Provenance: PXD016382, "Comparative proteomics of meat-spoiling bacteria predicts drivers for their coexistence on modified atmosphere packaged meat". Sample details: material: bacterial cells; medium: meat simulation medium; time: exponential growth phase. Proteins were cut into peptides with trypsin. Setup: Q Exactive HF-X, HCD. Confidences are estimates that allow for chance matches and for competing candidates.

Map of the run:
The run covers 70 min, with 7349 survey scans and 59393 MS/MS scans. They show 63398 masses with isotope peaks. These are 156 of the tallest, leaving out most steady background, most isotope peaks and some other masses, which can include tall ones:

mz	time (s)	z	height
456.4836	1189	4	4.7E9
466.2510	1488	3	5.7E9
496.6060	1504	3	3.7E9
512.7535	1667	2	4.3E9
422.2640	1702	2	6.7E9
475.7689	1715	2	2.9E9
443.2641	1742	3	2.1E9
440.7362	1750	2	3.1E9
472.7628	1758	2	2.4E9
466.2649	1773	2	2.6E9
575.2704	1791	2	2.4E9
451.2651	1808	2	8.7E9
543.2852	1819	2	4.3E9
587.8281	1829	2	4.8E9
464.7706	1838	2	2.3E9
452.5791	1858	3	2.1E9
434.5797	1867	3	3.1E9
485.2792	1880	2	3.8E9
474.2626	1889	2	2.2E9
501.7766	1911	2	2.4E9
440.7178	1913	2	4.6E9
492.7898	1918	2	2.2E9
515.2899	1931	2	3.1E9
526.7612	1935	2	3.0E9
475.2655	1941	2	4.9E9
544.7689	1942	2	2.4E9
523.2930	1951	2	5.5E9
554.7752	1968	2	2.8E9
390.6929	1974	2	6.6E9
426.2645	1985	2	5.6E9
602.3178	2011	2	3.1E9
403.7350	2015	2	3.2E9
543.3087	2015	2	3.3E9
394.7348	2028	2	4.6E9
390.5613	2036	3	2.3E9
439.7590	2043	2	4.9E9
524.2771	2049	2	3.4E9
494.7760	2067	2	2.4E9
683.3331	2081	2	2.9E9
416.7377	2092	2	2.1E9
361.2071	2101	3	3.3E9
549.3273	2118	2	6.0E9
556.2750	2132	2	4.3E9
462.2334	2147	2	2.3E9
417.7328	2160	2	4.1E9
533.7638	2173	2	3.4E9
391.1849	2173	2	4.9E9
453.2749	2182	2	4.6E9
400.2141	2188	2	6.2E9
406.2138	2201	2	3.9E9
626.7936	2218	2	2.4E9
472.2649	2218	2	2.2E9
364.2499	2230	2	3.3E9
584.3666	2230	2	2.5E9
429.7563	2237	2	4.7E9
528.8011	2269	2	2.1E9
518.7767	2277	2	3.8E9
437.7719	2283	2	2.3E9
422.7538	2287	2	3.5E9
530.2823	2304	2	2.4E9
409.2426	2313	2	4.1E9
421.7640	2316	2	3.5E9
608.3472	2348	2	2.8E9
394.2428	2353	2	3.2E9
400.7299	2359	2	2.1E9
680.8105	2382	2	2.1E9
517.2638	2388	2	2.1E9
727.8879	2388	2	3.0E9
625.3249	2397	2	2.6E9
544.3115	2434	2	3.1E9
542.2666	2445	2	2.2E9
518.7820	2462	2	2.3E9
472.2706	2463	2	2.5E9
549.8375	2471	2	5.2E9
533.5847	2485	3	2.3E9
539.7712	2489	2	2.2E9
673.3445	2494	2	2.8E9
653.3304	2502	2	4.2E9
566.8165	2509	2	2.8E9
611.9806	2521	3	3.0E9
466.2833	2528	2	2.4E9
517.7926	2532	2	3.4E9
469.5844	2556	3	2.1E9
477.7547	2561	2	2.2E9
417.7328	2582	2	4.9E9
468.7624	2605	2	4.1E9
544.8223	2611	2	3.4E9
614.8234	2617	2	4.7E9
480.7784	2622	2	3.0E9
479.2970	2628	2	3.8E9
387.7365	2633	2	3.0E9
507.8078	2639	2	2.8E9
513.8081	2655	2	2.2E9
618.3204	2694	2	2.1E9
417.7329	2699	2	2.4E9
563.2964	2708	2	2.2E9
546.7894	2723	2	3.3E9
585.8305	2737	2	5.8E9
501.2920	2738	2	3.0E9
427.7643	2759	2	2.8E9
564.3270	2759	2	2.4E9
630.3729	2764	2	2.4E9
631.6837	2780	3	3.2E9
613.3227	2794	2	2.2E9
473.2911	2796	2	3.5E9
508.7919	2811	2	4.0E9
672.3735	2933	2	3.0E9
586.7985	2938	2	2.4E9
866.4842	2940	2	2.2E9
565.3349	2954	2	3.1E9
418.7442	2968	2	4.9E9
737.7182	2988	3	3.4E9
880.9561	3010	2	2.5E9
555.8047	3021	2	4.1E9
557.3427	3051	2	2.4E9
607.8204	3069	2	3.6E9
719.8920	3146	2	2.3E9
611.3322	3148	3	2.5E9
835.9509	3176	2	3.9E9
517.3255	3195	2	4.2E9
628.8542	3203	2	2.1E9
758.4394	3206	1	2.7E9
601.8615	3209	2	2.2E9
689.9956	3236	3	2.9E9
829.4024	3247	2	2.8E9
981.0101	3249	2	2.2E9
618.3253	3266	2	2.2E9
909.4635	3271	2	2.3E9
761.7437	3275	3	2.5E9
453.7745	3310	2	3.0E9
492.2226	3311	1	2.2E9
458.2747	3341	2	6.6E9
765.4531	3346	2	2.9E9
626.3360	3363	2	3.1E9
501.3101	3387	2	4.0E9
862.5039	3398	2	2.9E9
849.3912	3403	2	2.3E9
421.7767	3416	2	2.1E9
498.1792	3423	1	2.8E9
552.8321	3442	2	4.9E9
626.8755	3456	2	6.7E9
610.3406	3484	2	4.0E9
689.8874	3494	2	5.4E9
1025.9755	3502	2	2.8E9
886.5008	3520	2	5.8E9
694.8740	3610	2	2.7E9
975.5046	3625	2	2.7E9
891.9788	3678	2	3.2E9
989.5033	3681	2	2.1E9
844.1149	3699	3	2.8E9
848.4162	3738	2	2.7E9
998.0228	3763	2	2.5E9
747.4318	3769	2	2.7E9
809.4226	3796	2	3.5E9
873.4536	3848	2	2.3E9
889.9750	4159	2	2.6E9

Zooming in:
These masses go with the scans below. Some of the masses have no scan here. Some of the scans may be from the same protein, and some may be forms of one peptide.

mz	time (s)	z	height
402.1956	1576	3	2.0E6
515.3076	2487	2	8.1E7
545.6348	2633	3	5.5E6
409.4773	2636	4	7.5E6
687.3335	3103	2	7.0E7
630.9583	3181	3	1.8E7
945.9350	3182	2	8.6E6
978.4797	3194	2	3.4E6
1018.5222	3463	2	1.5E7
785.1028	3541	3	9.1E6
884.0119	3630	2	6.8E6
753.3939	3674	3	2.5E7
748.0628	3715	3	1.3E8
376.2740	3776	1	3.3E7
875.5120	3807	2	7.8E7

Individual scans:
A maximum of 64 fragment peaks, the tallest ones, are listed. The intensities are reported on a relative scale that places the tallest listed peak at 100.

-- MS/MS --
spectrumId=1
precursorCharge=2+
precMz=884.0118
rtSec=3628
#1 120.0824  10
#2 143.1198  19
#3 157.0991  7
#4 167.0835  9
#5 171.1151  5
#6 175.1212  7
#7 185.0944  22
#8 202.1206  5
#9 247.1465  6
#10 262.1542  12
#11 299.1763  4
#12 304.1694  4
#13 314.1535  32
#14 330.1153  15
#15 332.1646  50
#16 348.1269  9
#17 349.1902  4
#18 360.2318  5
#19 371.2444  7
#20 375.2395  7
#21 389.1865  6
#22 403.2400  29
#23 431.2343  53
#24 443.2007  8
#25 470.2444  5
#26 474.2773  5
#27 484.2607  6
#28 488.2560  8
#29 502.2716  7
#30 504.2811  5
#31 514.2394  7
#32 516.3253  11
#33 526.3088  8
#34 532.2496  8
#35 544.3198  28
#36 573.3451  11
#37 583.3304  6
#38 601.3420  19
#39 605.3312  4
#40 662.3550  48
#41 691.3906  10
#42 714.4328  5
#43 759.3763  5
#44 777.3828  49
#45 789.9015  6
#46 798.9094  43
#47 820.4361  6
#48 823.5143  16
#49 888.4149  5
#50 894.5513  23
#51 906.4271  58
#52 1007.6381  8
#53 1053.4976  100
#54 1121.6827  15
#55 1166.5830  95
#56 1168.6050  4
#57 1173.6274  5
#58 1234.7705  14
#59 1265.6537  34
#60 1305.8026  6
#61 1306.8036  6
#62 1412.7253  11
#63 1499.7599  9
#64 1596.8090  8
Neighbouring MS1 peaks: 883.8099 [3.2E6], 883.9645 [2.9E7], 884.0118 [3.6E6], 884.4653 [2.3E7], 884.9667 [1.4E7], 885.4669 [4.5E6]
Assignment: EAM[+15.9949]LALNIAPIIEPVR selected as M+1 (0.90)
Annotation: 175.1212 = y1, 330.1153 = b3-H2O, 348.1269 = b3, 371.2444 = y3, 443.2007 = b4-H2O, 514.2394 = b5-H2O, 532.2496 = b5, 759.3763 = b7, 823.5143 = y7, 894.5513 = y8, 1007.6381 = y9, 1121.6827 = y10, 1234.7705 = y11, 1305.8026 = y12, 1306.8036 = y12 isotope

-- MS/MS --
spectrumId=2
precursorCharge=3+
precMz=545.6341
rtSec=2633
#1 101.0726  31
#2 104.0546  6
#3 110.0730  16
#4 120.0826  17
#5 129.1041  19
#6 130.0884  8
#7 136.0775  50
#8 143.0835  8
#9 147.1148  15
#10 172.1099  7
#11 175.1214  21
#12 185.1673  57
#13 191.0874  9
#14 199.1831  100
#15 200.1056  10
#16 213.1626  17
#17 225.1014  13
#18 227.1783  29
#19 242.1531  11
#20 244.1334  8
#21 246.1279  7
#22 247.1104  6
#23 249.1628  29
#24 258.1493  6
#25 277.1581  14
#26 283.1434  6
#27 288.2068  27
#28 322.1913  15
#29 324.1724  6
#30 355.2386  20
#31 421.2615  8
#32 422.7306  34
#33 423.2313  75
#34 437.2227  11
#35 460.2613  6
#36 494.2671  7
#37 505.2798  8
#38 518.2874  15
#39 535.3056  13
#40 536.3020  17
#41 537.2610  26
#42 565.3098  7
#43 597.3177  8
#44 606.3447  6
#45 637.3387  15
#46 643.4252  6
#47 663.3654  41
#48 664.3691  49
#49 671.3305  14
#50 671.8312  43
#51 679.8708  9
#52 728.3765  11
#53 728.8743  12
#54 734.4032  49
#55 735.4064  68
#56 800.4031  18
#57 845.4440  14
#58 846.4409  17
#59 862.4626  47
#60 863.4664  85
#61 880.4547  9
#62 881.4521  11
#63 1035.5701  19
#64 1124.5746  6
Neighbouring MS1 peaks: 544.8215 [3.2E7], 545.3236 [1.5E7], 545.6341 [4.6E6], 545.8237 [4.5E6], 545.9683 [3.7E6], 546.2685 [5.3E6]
Assignment: YLVSHPDILHGDLR (0.90)
Annotation: 110.0730 = imm(H), 136.0775 = imm(Y), 175.1214 = y1, 249.1628 = a2, 277.1581 = b2, 288.2068 = y2, 460.2613 = y4, 518.2874 = y9^2, 597.3177 = y5, 679.8708 = y12^2, 1035.5701 = y9
Further peaks fit a co-eluting peptide: LIQAGANVFR/2 at m/z 544.82, with 227.1783 = b2, 322.1913 = y2, 355.2386 = b3, 421.2615 = y3, 535.3056 = y4, 606.3447 = y5, 663.3654 = y6, 734.4032 = y7, 862.4626 = y8

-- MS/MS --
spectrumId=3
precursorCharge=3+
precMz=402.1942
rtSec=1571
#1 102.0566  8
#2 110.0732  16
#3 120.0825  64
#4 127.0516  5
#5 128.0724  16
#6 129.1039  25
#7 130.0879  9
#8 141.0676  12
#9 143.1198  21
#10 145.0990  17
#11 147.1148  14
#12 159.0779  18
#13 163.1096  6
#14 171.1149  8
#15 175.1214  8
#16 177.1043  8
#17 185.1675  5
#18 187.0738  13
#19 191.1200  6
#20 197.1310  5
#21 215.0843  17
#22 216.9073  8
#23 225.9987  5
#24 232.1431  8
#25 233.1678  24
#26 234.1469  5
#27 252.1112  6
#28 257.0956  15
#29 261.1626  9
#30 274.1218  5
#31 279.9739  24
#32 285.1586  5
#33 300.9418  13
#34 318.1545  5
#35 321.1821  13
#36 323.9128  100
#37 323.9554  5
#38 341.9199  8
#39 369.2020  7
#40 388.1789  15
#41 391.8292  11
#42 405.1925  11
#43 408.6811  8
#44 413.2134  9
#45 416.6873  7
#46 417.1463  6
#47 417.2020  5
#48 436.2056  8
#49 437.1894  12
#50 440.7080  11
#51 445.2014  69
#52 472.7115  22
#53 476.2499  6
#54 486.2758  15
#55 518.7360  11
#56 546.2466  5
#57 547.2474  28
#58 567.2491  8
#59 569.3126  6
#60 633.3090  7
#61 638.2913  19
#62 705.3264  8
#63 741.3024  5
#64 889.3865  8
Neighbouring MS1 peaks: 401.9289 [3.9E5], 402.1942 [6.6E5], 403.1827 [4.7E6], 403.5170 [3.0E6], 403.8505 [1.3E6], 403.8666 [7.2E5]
Assignment: LFAGGENM[+15.9949]HGR (0.90)
Annotation: 102.0566 = imm(E), 110.0732 = imm(H), 120.0825 = imm(F), 175.1214 = y1, 232.1431 = y2, 233.1678 = a2, 261.1626 = b2, 369.2020 = y3, 405.1925 = y8-CH4SO^2, 408.6811 = y7^2, 437.1894 = y8^2, 440.7080 = y9-CH4SO^2, 472.7115 = y9^2, 546.2466 = y10^2

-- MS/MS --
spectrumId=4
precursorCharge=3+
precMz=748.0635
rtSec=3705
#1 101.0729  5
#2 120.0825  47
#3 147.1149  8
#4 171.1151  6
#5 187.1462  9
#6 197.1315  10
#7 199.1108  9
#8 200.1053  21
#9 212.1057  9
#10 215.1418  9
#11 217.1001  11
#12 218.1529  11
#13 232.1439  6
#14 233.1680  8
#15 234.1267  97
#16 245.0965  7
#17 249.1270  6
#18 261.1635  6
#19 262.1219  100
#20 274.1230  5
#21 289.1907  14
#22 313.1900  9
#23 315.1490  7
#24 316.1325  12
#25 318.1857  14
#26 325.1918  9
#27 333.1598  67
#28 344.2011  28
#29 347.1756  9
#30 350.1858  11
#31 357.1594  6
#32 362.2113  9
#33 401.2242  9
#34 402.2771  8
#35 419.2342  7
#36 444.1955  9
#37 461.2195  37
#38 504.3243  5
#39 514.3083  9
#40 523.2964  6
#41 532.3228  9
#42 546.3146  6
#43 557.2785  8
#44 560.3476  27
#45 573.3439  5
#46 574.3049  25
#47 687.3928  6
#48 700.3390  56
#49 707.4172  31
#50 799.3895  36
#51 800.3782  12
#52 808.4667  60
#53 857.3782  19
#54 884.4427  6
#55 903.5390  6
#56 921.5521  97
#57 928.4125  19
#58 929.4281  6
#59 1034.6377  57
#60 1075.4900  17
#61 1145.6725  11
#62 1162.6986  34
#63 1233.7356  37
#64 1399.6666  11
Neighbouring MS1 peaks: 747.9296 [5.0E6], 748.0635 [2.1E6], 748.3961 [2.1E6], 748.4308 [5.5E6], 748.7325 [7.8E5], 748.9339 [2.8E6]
Assignment: ITFLGLPTPNLFAGGENMHGR (0.99)
Annotation: 120.0825 = imm(F), 187.1462 = a2, 197.1315 = b2-H2O, 215.1418 = b2, 232.1439 = y2, 318.1857 = int(FLG), 325.1918 = int(PNL), 344.2011 = b3-H2O, 362.2113 = b3, 419.2342 = int(TFLG), 504.3243 = a5, 514.3083 = b5-H2O, 523.2964 = int(PTPNL), 532.3228 = b5, 700.3390 = y13^2, 799.3895 = y15^2, 857.3782 = y8, 884.4427 = y17^2, 928.4125 = y9, 1075.4900 = y10, 1399.6666 = y13
Further peaks fit a co-eluting peptide: NFAQILTFGTLAAK/2 at m/z 747.93, with 147.1149 = y1, 218.1529 = y2, 262.1219 = b2, 289.1907 = y3, 333.1598 = b3, 402.2771 = y4, 461.2195 = b4, 560.3476 = y6, 574.3049 = b5, 687.3928 = b6, 707.4172 = y7, 808.4667 = y8, 921.5521 = y9, 1034.6377 = y10, 1162.6986 = y11, 1233.7356 = y12

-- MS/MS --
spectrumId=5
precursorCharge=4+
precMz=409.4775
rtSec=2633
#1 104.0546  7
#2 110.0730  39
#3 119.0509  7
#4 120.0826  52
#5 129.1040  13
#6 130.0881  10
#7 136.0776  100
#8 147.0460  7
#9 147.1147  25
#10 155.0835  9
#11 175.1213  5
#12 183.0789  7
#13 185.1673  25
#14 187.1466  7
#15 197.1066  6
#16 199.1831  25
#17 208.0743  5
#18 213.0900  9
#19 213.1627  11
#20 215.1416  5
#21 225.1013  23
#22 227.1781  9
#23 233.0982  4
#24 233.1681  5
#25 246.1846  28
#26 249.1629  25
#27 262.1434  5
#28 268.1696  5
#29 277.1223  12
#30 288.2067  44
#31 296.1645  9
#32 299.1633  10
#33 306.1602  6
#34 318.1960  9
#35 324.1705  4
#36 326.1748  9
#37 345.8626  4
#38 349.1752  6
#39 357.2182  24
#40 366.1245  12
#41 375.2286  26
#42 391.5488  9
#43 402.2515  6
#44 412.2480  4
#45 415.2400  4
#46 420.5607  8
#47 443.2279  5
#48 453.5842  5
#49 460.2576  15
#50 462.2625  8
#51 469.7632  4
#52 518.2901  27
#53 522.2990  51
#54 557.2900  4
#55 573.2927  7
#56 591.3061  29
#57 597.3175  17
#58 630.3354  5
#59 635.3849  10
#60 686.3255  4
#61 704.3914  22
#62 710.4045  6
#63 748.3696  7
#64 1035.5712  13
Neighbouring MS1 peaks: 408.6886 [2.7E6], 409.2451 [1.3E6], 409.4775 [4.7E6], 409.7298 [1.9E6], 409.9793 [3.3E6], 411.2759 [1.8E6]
The same neutral mass as scan 2, in a different charge state and at about the same time. Shared peaks include scan 2's y1, y2, y4, y5, y9 and y9^2.
Assignment: YLVSHPDILHGDLR (0.99)
Annotation: 110.0730 = imm(H), 136.0776 = imm(Y), 175.1213 = y1, 249.1629 = a2, 288.2067 = y2, 299.1633 = y5^2, 306.1602 = int(VSH-H2O), 324.1705 = int(VSH), 326.1748 = int(PDI), 345.8626 = y9^3, 391.5488 = y10^3, 412.2480 = y7^2, 420.5607 = y11^3, 443.2279 = y4-NH3, 453.5842 = y12^3, 460.2576 = y4, 469.7632 = y8^2, 518.2901 = y9^2, 597.3175 = y5, 630.3354 = y11^2, 710.4045 = y6, 1035.5712 = y9

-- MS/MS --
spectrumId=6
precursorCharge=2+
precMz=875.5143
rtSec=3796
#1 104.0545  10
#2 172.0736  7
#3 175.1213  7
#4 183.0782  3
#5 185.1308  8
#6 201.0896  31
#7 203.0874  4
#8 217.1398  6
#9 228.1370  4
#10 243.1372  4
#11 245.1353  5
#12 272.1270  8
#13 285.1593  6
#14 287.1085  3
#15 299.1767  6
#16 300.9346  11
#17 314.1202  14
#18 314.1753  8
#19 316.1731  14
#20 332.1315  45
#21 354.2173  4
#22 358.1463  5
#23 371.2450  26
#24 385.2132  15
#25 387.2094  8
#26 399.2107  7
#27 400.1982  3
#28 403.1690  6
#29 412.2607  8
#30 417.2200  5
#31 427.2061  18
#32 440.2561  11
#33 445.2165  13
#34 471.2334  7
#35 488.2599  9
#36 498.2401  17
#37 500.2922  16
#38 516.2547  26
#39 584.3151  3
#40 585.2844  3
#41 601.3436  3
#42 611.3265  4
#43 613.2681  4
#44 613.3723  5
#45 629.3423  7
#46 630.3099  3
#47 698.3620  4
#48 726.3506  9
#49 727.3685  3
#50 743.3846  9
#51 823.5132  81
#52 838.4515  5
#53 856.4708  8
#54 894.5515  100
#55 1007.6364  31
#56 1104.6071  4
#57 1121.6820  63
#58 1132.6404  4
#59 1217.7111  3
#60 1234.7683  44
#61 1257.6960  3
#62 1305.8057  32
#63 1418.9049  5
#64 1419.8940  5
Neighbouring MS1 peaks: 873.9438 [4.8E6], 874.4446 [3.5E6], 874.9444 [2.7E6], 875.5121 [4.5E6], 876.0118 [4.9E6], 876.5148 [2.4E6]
Assignment: EAMLALNIAPIIEPVR (0.99)
Annotation: 104.0545 = imm(M), 175.1213 = y1, 183.0782 = b2-H2O, 185.1308 = int(LA), 201.0896 = b2, 203.0874 = int(AM), 217.1398 = int(ML-CO), 228.1370 = int(LN), 243.1372 = int(IE), 245.1353 = int(ML), 299.1767 = int(ALN), 314.1202 = b3-H2O, 316.1731 = int(AML), 332.1315 = b3, 354.2173 = y3-NH3, 371.2450 = y3, 387.2094 = int(AMLA), 412.2607 = int(LALN), 417.2200 = a4, 427.2061 = b4-H2O, 445.2165 = b4, 488.2599 = a5, 498.2401 = b5-H2O, 500.2922 = y4, 516.2547 = b5, 601.3436 = a6, 611.3265 = b6-H2O, 613.3723 = y5, 629.3423 = b6, 743.3846 = b7, 823.5132 = y7, 856.4708 = b8, 894.5515 = y8, 1007.6364 = y9, 1121.6820 = y10, 1234.7683 = y11, 1305.8057 = y12

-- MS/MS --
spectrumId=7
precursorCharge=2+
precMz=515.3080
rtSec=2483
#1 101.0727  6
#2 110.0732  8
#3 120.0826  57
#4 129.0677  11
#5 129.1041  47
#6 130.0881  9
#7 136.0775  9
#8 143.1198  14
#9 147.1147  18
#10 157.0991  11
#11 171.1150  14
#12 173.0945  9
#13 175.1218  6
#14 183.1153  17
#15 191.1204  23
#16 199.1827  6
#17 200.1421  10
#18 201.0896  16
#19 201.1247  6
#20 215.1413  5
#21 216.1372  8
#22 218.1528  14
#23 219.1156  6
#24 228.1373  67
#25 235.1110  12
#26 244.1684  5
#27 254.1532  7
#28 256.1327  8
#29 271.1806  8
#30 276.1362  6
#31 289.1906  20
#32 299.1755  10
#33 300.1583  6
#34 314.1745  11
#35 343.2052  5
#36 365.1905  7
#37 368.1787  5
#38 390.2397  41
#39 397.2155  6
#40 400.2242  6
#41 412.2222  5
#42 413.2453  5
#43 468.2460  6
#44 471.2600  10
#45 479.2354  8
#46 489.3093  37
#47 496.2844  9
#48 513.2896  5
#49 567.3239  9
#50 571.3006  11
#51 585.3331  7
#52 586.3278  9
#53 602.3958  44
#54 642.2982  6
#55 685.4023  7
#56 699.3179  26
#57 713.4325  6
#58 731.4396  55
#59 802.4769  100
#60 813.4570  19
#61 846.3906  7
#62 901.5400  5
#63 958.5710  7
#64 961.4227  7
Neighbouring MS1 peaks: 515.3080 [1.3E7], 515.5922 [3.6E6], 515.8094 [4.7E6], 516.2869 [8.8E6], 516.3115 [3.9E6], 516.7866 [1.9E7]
Assignment: AGVAEIVTAAK (0.99)
Annotation: 101.0727 = a2, 129.0677 = b2, 129.1041 = y1-H2O, 130.0881 = y1-NH3, 143.1198 = int(VA-CO), 147.1147 = y1, 157.0991 = int(GV), 171.1150 = int(VA), 173.0945 = int(TA), 200.1421 = a3, 201.0896 = int(AE), 201.1247 = y2-NH3, 218.1528 = y2, 228.1373 = b3, 271.1806 = y3-H2O, 289.1906 = y3, 299.1755 = b4, 300.1583 = int(VAE), 314.1745 = int(AEI), 390.2397 = y4, 413.2453 = int(VAEI), 489.3093 = y5, 602.3958 = y6, 713.4325 = y7-H2O, 731.4396 = y7, 802.4769 = y8, 901.5400 = y9, 958.5710 = y10
Further peaks fit a co-eluting peptide: SKSPALNFGYNSMK/3 at m/z 515.26, with 216.1372 = b2, 365.1905 = y3, 400.2242 = b4, 471.2600 = b5, 479.2354 = y4, 642.2982 = y5, 699.3179 = y6, 846.3906 = y7

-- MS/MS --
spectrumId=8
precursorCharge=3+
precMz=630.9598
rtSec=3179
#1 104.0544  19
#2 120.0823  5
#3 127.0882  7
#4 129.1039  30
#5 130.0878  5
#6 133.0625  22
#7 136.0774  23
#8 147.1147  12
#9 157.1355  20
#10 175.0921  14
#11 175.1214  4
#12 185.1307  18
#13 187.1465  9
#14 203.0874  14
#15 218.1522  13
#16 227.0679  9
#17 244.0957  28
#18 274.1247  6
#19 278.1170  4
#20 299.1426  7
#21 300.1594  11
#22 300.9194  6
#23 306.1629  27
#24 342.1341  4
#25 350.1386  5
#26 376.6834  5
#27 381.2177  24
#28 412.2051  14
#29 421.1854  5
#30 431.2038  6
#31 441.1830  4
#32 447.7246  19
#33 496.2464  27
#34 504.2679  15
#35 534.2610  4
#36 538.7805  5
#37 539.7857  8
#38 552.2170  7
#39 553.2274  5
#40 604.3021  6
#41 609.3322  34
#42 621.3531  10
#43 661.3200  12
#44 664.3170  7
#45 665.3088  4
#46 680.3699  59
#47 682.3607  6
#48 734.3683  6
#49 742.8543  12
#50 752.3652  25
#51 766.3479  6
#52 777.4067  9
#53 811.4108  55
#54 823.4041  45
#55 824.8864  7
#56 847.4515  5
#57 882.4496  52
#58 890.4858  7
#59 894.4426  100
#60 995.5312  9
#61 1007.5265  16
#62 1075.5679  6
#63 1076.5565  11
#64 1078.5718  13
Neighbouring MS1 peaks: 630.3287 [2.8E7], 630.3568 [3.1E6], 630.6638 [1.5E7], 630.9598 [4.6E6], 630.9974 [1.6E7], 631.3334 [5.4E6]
Assignment: DQYYNMGEILKDDMR (0.99)
Annotation: 104.0544 = imm(M), 136.0774 = imm(Y), 175.1214 = y1, 227.0679 = b2-NH3, 244.0957 = b2, 306.1629 = y2, 538.7805 = y9^2, 552.2170 = b4-H2O, 604.3021 = y10^2, 661.3200 = y11^2, 664.3170 = y5, 742.8543 = y12^2, 777.4067 = y6, 890.4858 = y7, 1076.5565 = y9
Further peaks fit a co-eluting peptide: KPNPEDAAALAMAIDYAK/3 at m/z 630.33, with 147.1147 = y1, 218.1522 = y2, 381.2177 = y3, 496.2464 = y4, 609.3322 = y5, 680.3699 = y6, 752.3652 = b7, 811.4108 = y7, 823.4041 = b8, 882.4496 = y8, 894.4426 = b9, 995.5312 = y9, 1007.5265 = b10, 1078.5718 = b11

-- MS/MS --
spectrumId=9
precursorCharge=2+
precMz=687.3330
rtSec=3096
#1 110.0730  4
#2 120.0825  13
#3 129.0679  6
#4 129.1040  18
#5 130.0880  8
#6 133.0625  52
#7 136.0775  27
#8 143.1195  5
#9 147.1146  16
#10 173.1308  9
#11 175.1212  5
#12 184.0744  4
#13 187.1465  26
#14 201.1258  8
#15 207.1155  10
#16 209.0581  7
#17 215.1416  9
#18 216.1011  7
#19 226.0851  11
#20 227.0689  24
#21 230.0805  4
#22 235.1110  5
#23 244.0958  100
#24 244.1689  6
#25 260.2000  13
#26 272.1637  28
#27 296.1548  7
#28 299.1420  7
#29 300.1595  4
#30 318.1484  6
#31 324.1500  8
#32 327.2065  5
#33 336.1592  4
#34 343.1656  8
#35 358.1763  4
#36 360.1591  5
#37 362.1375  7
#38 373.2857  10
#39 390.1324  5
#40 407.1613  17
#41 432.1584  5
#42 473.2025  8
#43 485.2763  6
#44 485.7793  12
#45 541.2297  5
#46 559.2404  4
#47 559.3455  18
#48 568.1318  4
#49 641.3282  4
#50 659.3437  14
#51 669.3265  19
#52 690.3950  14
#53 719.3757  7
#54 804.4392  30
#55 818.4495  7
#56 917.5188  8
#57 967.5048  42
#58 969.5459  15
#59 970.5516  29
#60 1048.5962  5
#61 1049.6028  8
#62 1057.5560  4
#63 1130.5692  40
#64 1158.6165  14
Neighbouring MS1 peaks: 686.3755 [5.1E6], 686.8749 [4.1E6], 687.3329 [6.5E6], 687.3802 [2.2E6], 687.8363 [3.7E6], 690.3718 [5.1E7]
Against scan 8, this peptide measures about 517.21 Da lighter. The peaks in common include that scan's b2. Moved by the same mass: that scan's y5 to 147.1146 (y1 here), y6 to 260.2000 (y2 here), y7 to 373.2857 (y3 here).
Assignment: DQYYNMGEILK (0.99)
Annotation: 129.1040 = y1-H2O, 130.0880 = y1-NH3, 136.0775 = imm(Y), 147.1146 = y1, 216.1011 = a2, 226.0851 = b2-H2O, 227.0689 = b2-NH3, 244.0958 = b2, 260.2000 = y2, 300.1595 = int(GEI), 373.2857 = y3, 390.1324 = b3-NH3, 407.1613 = b3, 432.1584 = int(NMGE), 690.3950 = y6, 804.4392 = y7, 967.5048 = y8, 1130.5692 = y9

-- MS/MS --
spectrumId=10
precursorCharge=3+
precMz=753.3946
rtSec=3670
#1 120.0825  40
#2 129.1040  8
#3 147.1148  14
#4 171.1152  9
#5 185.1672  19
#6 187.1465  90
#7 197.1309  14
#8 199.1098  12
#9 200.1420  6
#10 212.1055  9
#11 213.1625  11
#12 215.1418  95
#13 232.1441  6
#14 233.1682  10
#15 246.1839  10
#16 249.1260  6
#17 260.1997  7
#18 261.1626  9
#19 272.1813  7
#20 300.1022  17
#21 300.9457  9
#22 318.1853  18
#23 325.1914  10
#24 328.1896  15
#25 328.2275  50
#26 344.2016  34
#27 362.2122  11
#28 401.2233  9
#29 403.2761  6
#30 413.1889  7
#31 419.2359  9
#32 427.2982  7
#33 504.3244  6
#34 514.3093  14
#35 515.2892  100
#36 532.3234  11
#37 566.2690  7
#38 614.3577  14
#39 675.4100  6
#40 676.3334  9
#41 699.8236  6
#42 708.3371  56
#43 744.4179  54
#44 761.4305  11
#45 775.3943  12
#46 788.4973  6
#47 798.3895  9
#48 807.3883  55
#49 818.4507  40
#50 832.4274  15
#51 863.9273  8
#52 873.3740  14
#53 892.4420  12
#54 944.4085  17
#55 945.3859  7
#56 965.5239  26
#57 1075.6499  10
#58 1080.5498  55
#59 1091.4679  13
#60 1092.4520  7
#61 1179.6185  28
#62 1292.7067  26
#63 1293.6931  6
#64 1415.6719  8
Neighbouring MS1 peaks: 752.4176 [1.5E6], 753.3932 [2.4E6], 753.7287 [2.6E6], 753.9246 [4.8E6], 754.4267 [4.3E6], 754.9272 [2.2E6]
Against scan 4, this peptide measures about 15.99 Da heavier. Shared peaks include scan 4's b2, b3, b5 and y2. Moved by the same mass, divided by the ion's charge: scan 4's y8 to 873.3740, y9 to 944.4085, y13 to 1415.6719, y13^2 to 708.3371, y15^2 to 807.3883.
Assignment: ITFLGLPTPNLFAGGENM[+15.9949]HGR (0.99)
Annotation: 120.0825 = imm(F), 171.1152 = int(LG), 187.1465 = a2, 197.1309 = b2-H2O, 199.1098 = int(PT), 212.1055 = int(PN), 215.1418 = b2, 232.1441 = y2, 233.1682 = int(FL-CO), 249.1260 = int(TF), 261.1626 = int(FL), 318.1853 = int(FLG), 325.1914 = int(PNL), 344.2016 = b3-H2O, 362.2122 = b3, 419.2359 = int(TFLG), 504.3244 = a5, 514.3093 = b5-H2O, 532.3234 = b5, 676.3334 = y13-CH4SO^2, 699.8236 = y13-NH3^2, 708.3371 = y13^2, 775.3943 = y15-CH4SO^2, 798.3895 = y15-H2O^2, 807.3883 = y15^2, 863.9273 = y16^2, 873.3740 = y8, 892.4420 = y17^2, 944.4085 = y9, 1415.6719 = y13

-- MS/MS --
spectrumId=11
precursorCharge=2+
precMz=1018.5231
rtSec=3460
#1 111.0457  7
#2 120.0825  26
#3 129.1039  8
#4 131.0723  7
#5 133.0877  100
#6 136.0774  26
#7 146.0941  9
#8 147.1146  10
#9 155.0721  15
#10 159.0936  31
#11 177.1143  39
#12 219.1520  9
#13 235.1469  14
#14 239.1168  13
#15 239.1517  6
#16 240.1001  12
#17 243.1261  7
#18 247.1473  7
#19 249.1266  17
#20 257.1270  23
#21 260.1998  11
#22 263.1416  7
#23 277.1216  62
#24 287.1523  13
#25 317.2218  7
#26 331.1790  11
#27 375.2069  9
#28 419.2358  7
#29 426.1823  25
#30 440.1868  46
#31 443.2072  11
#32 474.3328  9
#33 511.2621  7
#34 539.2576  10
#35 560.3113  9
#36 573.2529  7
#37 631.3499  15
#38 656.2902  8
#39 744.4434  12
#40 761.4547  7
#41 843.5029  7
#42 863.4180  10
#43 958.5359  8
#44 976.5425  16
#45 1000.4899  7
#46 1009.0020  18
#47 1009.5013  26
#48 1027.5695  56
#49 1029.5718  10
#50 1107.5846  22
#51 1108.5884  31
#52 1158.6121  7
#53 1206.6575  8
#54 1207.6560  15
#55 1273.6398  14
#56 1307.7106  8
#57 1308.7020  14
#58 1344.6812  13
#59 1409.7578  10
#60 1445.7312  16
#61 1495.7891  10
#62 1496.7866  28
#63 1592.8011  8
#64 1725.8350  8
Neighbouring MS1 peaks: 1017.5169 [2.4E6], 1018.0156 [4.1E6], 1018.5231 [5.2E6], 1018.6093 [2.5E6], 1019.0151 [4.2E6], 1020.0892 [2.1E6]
Assignment: FEYVSTTVMSQATDTILK selected as M+2 (0.99)
Annotation: 120.0825 = imm(F), 129.1039 = y1-H2O, 136.0774 = imm(Y), 147.1146 = y1, 249.1266 = a2, 260.1998 = y2, 277.1216 = b2, 440.1868 = b3, 474.3328 = y4, 511.2621 = a4, 539.2576 = b4, 761.4547 = y7, 958.5359 = y9-H2O, 976.5425 = y9, 1009.0020 = precursor-NH3^2, 1009.5013 = precursor-NH3^2 isotope, 1107.5846 = y10, 1108.5884 = y10 isotope, 1206.6575 = y11, 1207.6560 = y11 isotope, 1307.7106 = y12, 1495.7891 = y14, 1496.7866 = y14 isotope

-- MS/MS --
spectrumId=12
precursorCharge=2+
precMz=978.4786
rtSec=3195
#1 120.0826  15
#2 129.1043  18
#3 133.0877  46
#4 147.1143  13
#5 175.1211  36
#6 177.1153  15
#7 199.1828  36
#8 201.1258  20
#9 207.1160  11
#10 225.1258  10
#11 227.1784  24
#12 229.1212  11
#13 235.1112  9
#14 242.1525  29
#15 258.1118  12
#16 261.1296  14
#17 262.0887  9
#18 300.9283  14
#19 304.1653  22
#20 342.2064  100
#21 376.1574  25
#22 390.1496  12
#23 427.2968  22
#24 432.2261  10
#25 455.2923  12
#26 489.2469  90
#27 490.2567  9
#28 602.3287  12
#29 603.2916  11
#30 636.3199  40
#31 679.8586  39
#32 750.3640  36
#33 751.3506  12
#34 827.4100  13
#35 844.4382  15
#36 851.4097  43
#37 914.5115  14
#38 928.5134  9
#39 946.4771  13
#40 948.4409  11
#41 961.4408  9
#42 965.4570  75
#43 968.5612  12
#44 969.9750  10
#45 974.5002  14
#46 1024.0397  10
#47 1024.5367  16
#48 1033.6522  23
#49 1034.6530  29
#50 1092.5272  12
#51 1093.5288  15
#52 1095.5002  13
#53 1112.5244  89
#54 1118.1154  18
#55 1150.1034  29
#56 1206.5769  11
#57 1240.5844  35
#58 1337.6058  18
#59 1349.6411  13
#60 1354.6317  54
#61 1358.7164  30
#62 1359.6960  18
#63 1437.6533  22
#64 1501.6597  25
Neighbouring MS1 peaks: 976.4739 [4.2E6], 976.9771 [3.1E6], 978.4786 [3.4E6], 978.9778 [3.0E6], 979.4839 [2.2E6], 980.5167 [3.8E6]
Assignment: LLDIM[+15.9949]NQFNTNFGQER (0.99)
Annotation: 120.0826 = imm(F), 175.1211 = y1, 199.1828 = a2, 201.1258 = int(LD-CO), 227.1784 = b2, 229.1212 = int(LD), 258.1118 = int(QE), 261.1296 = int(IM[+15.9949]), 262.0887 = int(M[+15.9949]N), 304.1653 = y2, 342.2064 = b3, 376.1574 = int(DIM[+15.9949]), 390.1496 = int(M[+15.9949]NQ), 427.2968 = a4, 432.2261 = y3, 455.2923 = b4, 489.2469 = y4, 602.3287 = b5, 636.3199 = y5, 750.3640 = y6, 827.4100 = b7-NH3, 844.4382 = b7, 851.4097 = y7, 946.4771 = precursor-CH4SO^2, 965.4570 = y8, 969.9750 = precursor-NH3^2, 1095.5002 = y9-NH3, 1112.5244 = y9, 1240.5844 = y10, 1337.6058 = y11-NH3, 1354.6317 = y11, 1501.6597 = y12

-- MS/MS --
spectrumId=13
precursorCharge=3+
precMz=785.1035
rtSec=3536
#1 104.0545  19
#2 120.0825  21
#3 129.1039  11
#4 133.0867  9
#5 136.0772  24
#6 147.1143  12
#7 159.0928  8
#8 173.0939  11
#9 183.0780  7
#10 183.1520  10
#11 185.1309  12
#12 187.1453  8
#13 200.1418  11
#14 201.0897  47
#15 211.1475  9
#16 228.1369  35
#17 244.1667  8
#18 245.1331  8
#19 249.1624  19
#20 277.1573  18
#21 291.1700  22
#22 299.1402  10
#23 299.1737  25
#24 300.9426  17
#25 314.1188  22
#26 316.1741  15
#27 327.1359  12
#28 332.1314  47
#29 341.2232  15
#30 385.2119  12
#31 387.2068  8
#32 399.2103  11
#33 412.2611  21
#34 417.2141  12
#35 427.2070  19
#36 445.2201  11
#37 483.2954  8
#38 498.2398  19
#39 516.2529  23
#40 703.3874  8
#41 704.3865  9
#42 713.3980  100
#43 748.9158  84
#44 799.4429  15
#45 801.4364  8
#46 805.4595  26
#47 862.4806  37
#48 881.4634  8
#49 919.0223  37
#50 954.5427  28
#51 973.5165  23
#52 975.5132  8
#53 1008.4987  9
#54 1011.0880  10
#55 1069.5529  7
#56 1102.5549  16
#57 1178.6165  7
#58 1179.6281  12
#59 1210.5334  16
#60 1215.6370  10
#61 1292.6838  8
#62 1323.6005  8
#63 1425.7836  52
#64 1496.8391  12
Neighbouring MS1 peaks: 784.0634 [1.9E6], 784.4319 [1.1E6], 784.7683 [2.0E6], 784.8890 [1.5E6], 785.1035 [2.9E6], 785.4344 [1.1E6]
Assignment: EAMLALNIAPIIEPVRGGTDGSK selected as M+1 (0.99)
Annotation: 104.0545 = imm(M), 129.1039 = y1-H2O, 147.1143 = y1, 173.0939 = a2, 183.0780 = b2-H2O, 183.1520 = int(PI-CO), 185.1309 = int(LA), 200.1418 = int(LN-CO), 201.0897 = b2, 211.1475 = int(PI), 228.1369 = int(LN), 245.1331 = int(ML), 291.1700 = y3, 299.1737 = int(ALN), 314.1188 = b3-H2O, 316.1741 = int(AML), 332.1314 = b3, 341.2232 = int(LNI), 412.2611 = int(LALN), 427.2070 = b4-H2O, 445.2201 = b4, 498.2398 = b5-H2O, 516.2529 = b5, 704.3865 = y14-H2O^2, 713.3980 = y14^2, 748.9158 = y15^2, 805.4595 = y16^2, 862.4806 = y17^2, 919.0223 = y18^2, 954.5427 = y19^2, 973.5165 = y10, 1011.0880 = y20^2, 1102.5549 = y11, 1215.6370 = y12, 1425.7836 = y14, 1496.8391 = y15

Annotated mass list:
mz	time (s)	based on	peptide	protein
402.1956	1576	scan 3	LFAGGENM[+15.9949]HGR	pepT
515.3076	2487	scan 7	AGVAEIVTAAK	pepT
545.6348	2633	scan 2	YLVSHPDILHGDLR	pepT
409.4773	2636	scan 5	YLVSHPDILHGDLR	pepT
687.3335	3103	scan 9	DQYYNMGEILK	pepT
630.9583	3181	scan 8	DQYYNMGEILKDDMR	pepT
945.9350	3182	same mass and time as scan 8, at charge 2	DQYYNMGEILKDDMR	pepT
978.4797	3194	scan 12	LLDIM[+15.9949]NQFNTNFGQER	pepT
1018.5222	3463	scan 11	FEYVSTTVMSQATDTILK selected as M+2	pepT
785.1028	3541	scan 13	EAMLALNIAPIIEPVRGGTDGSK selected as M+1	pepT
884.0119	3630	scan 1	EAM[+15.9949]LALNIAPIIEPVR selected as M+1	pepT
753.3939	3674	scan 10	ITFLGLPTPNLFAGGENM[+15.9949]HGR	pepT
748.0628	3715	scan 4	ITFLGLPTPNLFAGGENMHGR	pepT
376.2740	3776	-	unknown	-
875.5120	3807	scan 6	EAMLALNIAPIIEPVR	pepT

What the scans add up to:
- Scans 1, 2, 3, 4, 5, 6, 7, 8, 9, 10, 11, 12 and 13: 10 peptides of Peptidase T (pepT, A0A9Q3SYN3). These scans cover residues 149-173, 301-316, 323-337 and 344-405 of its 411 residues.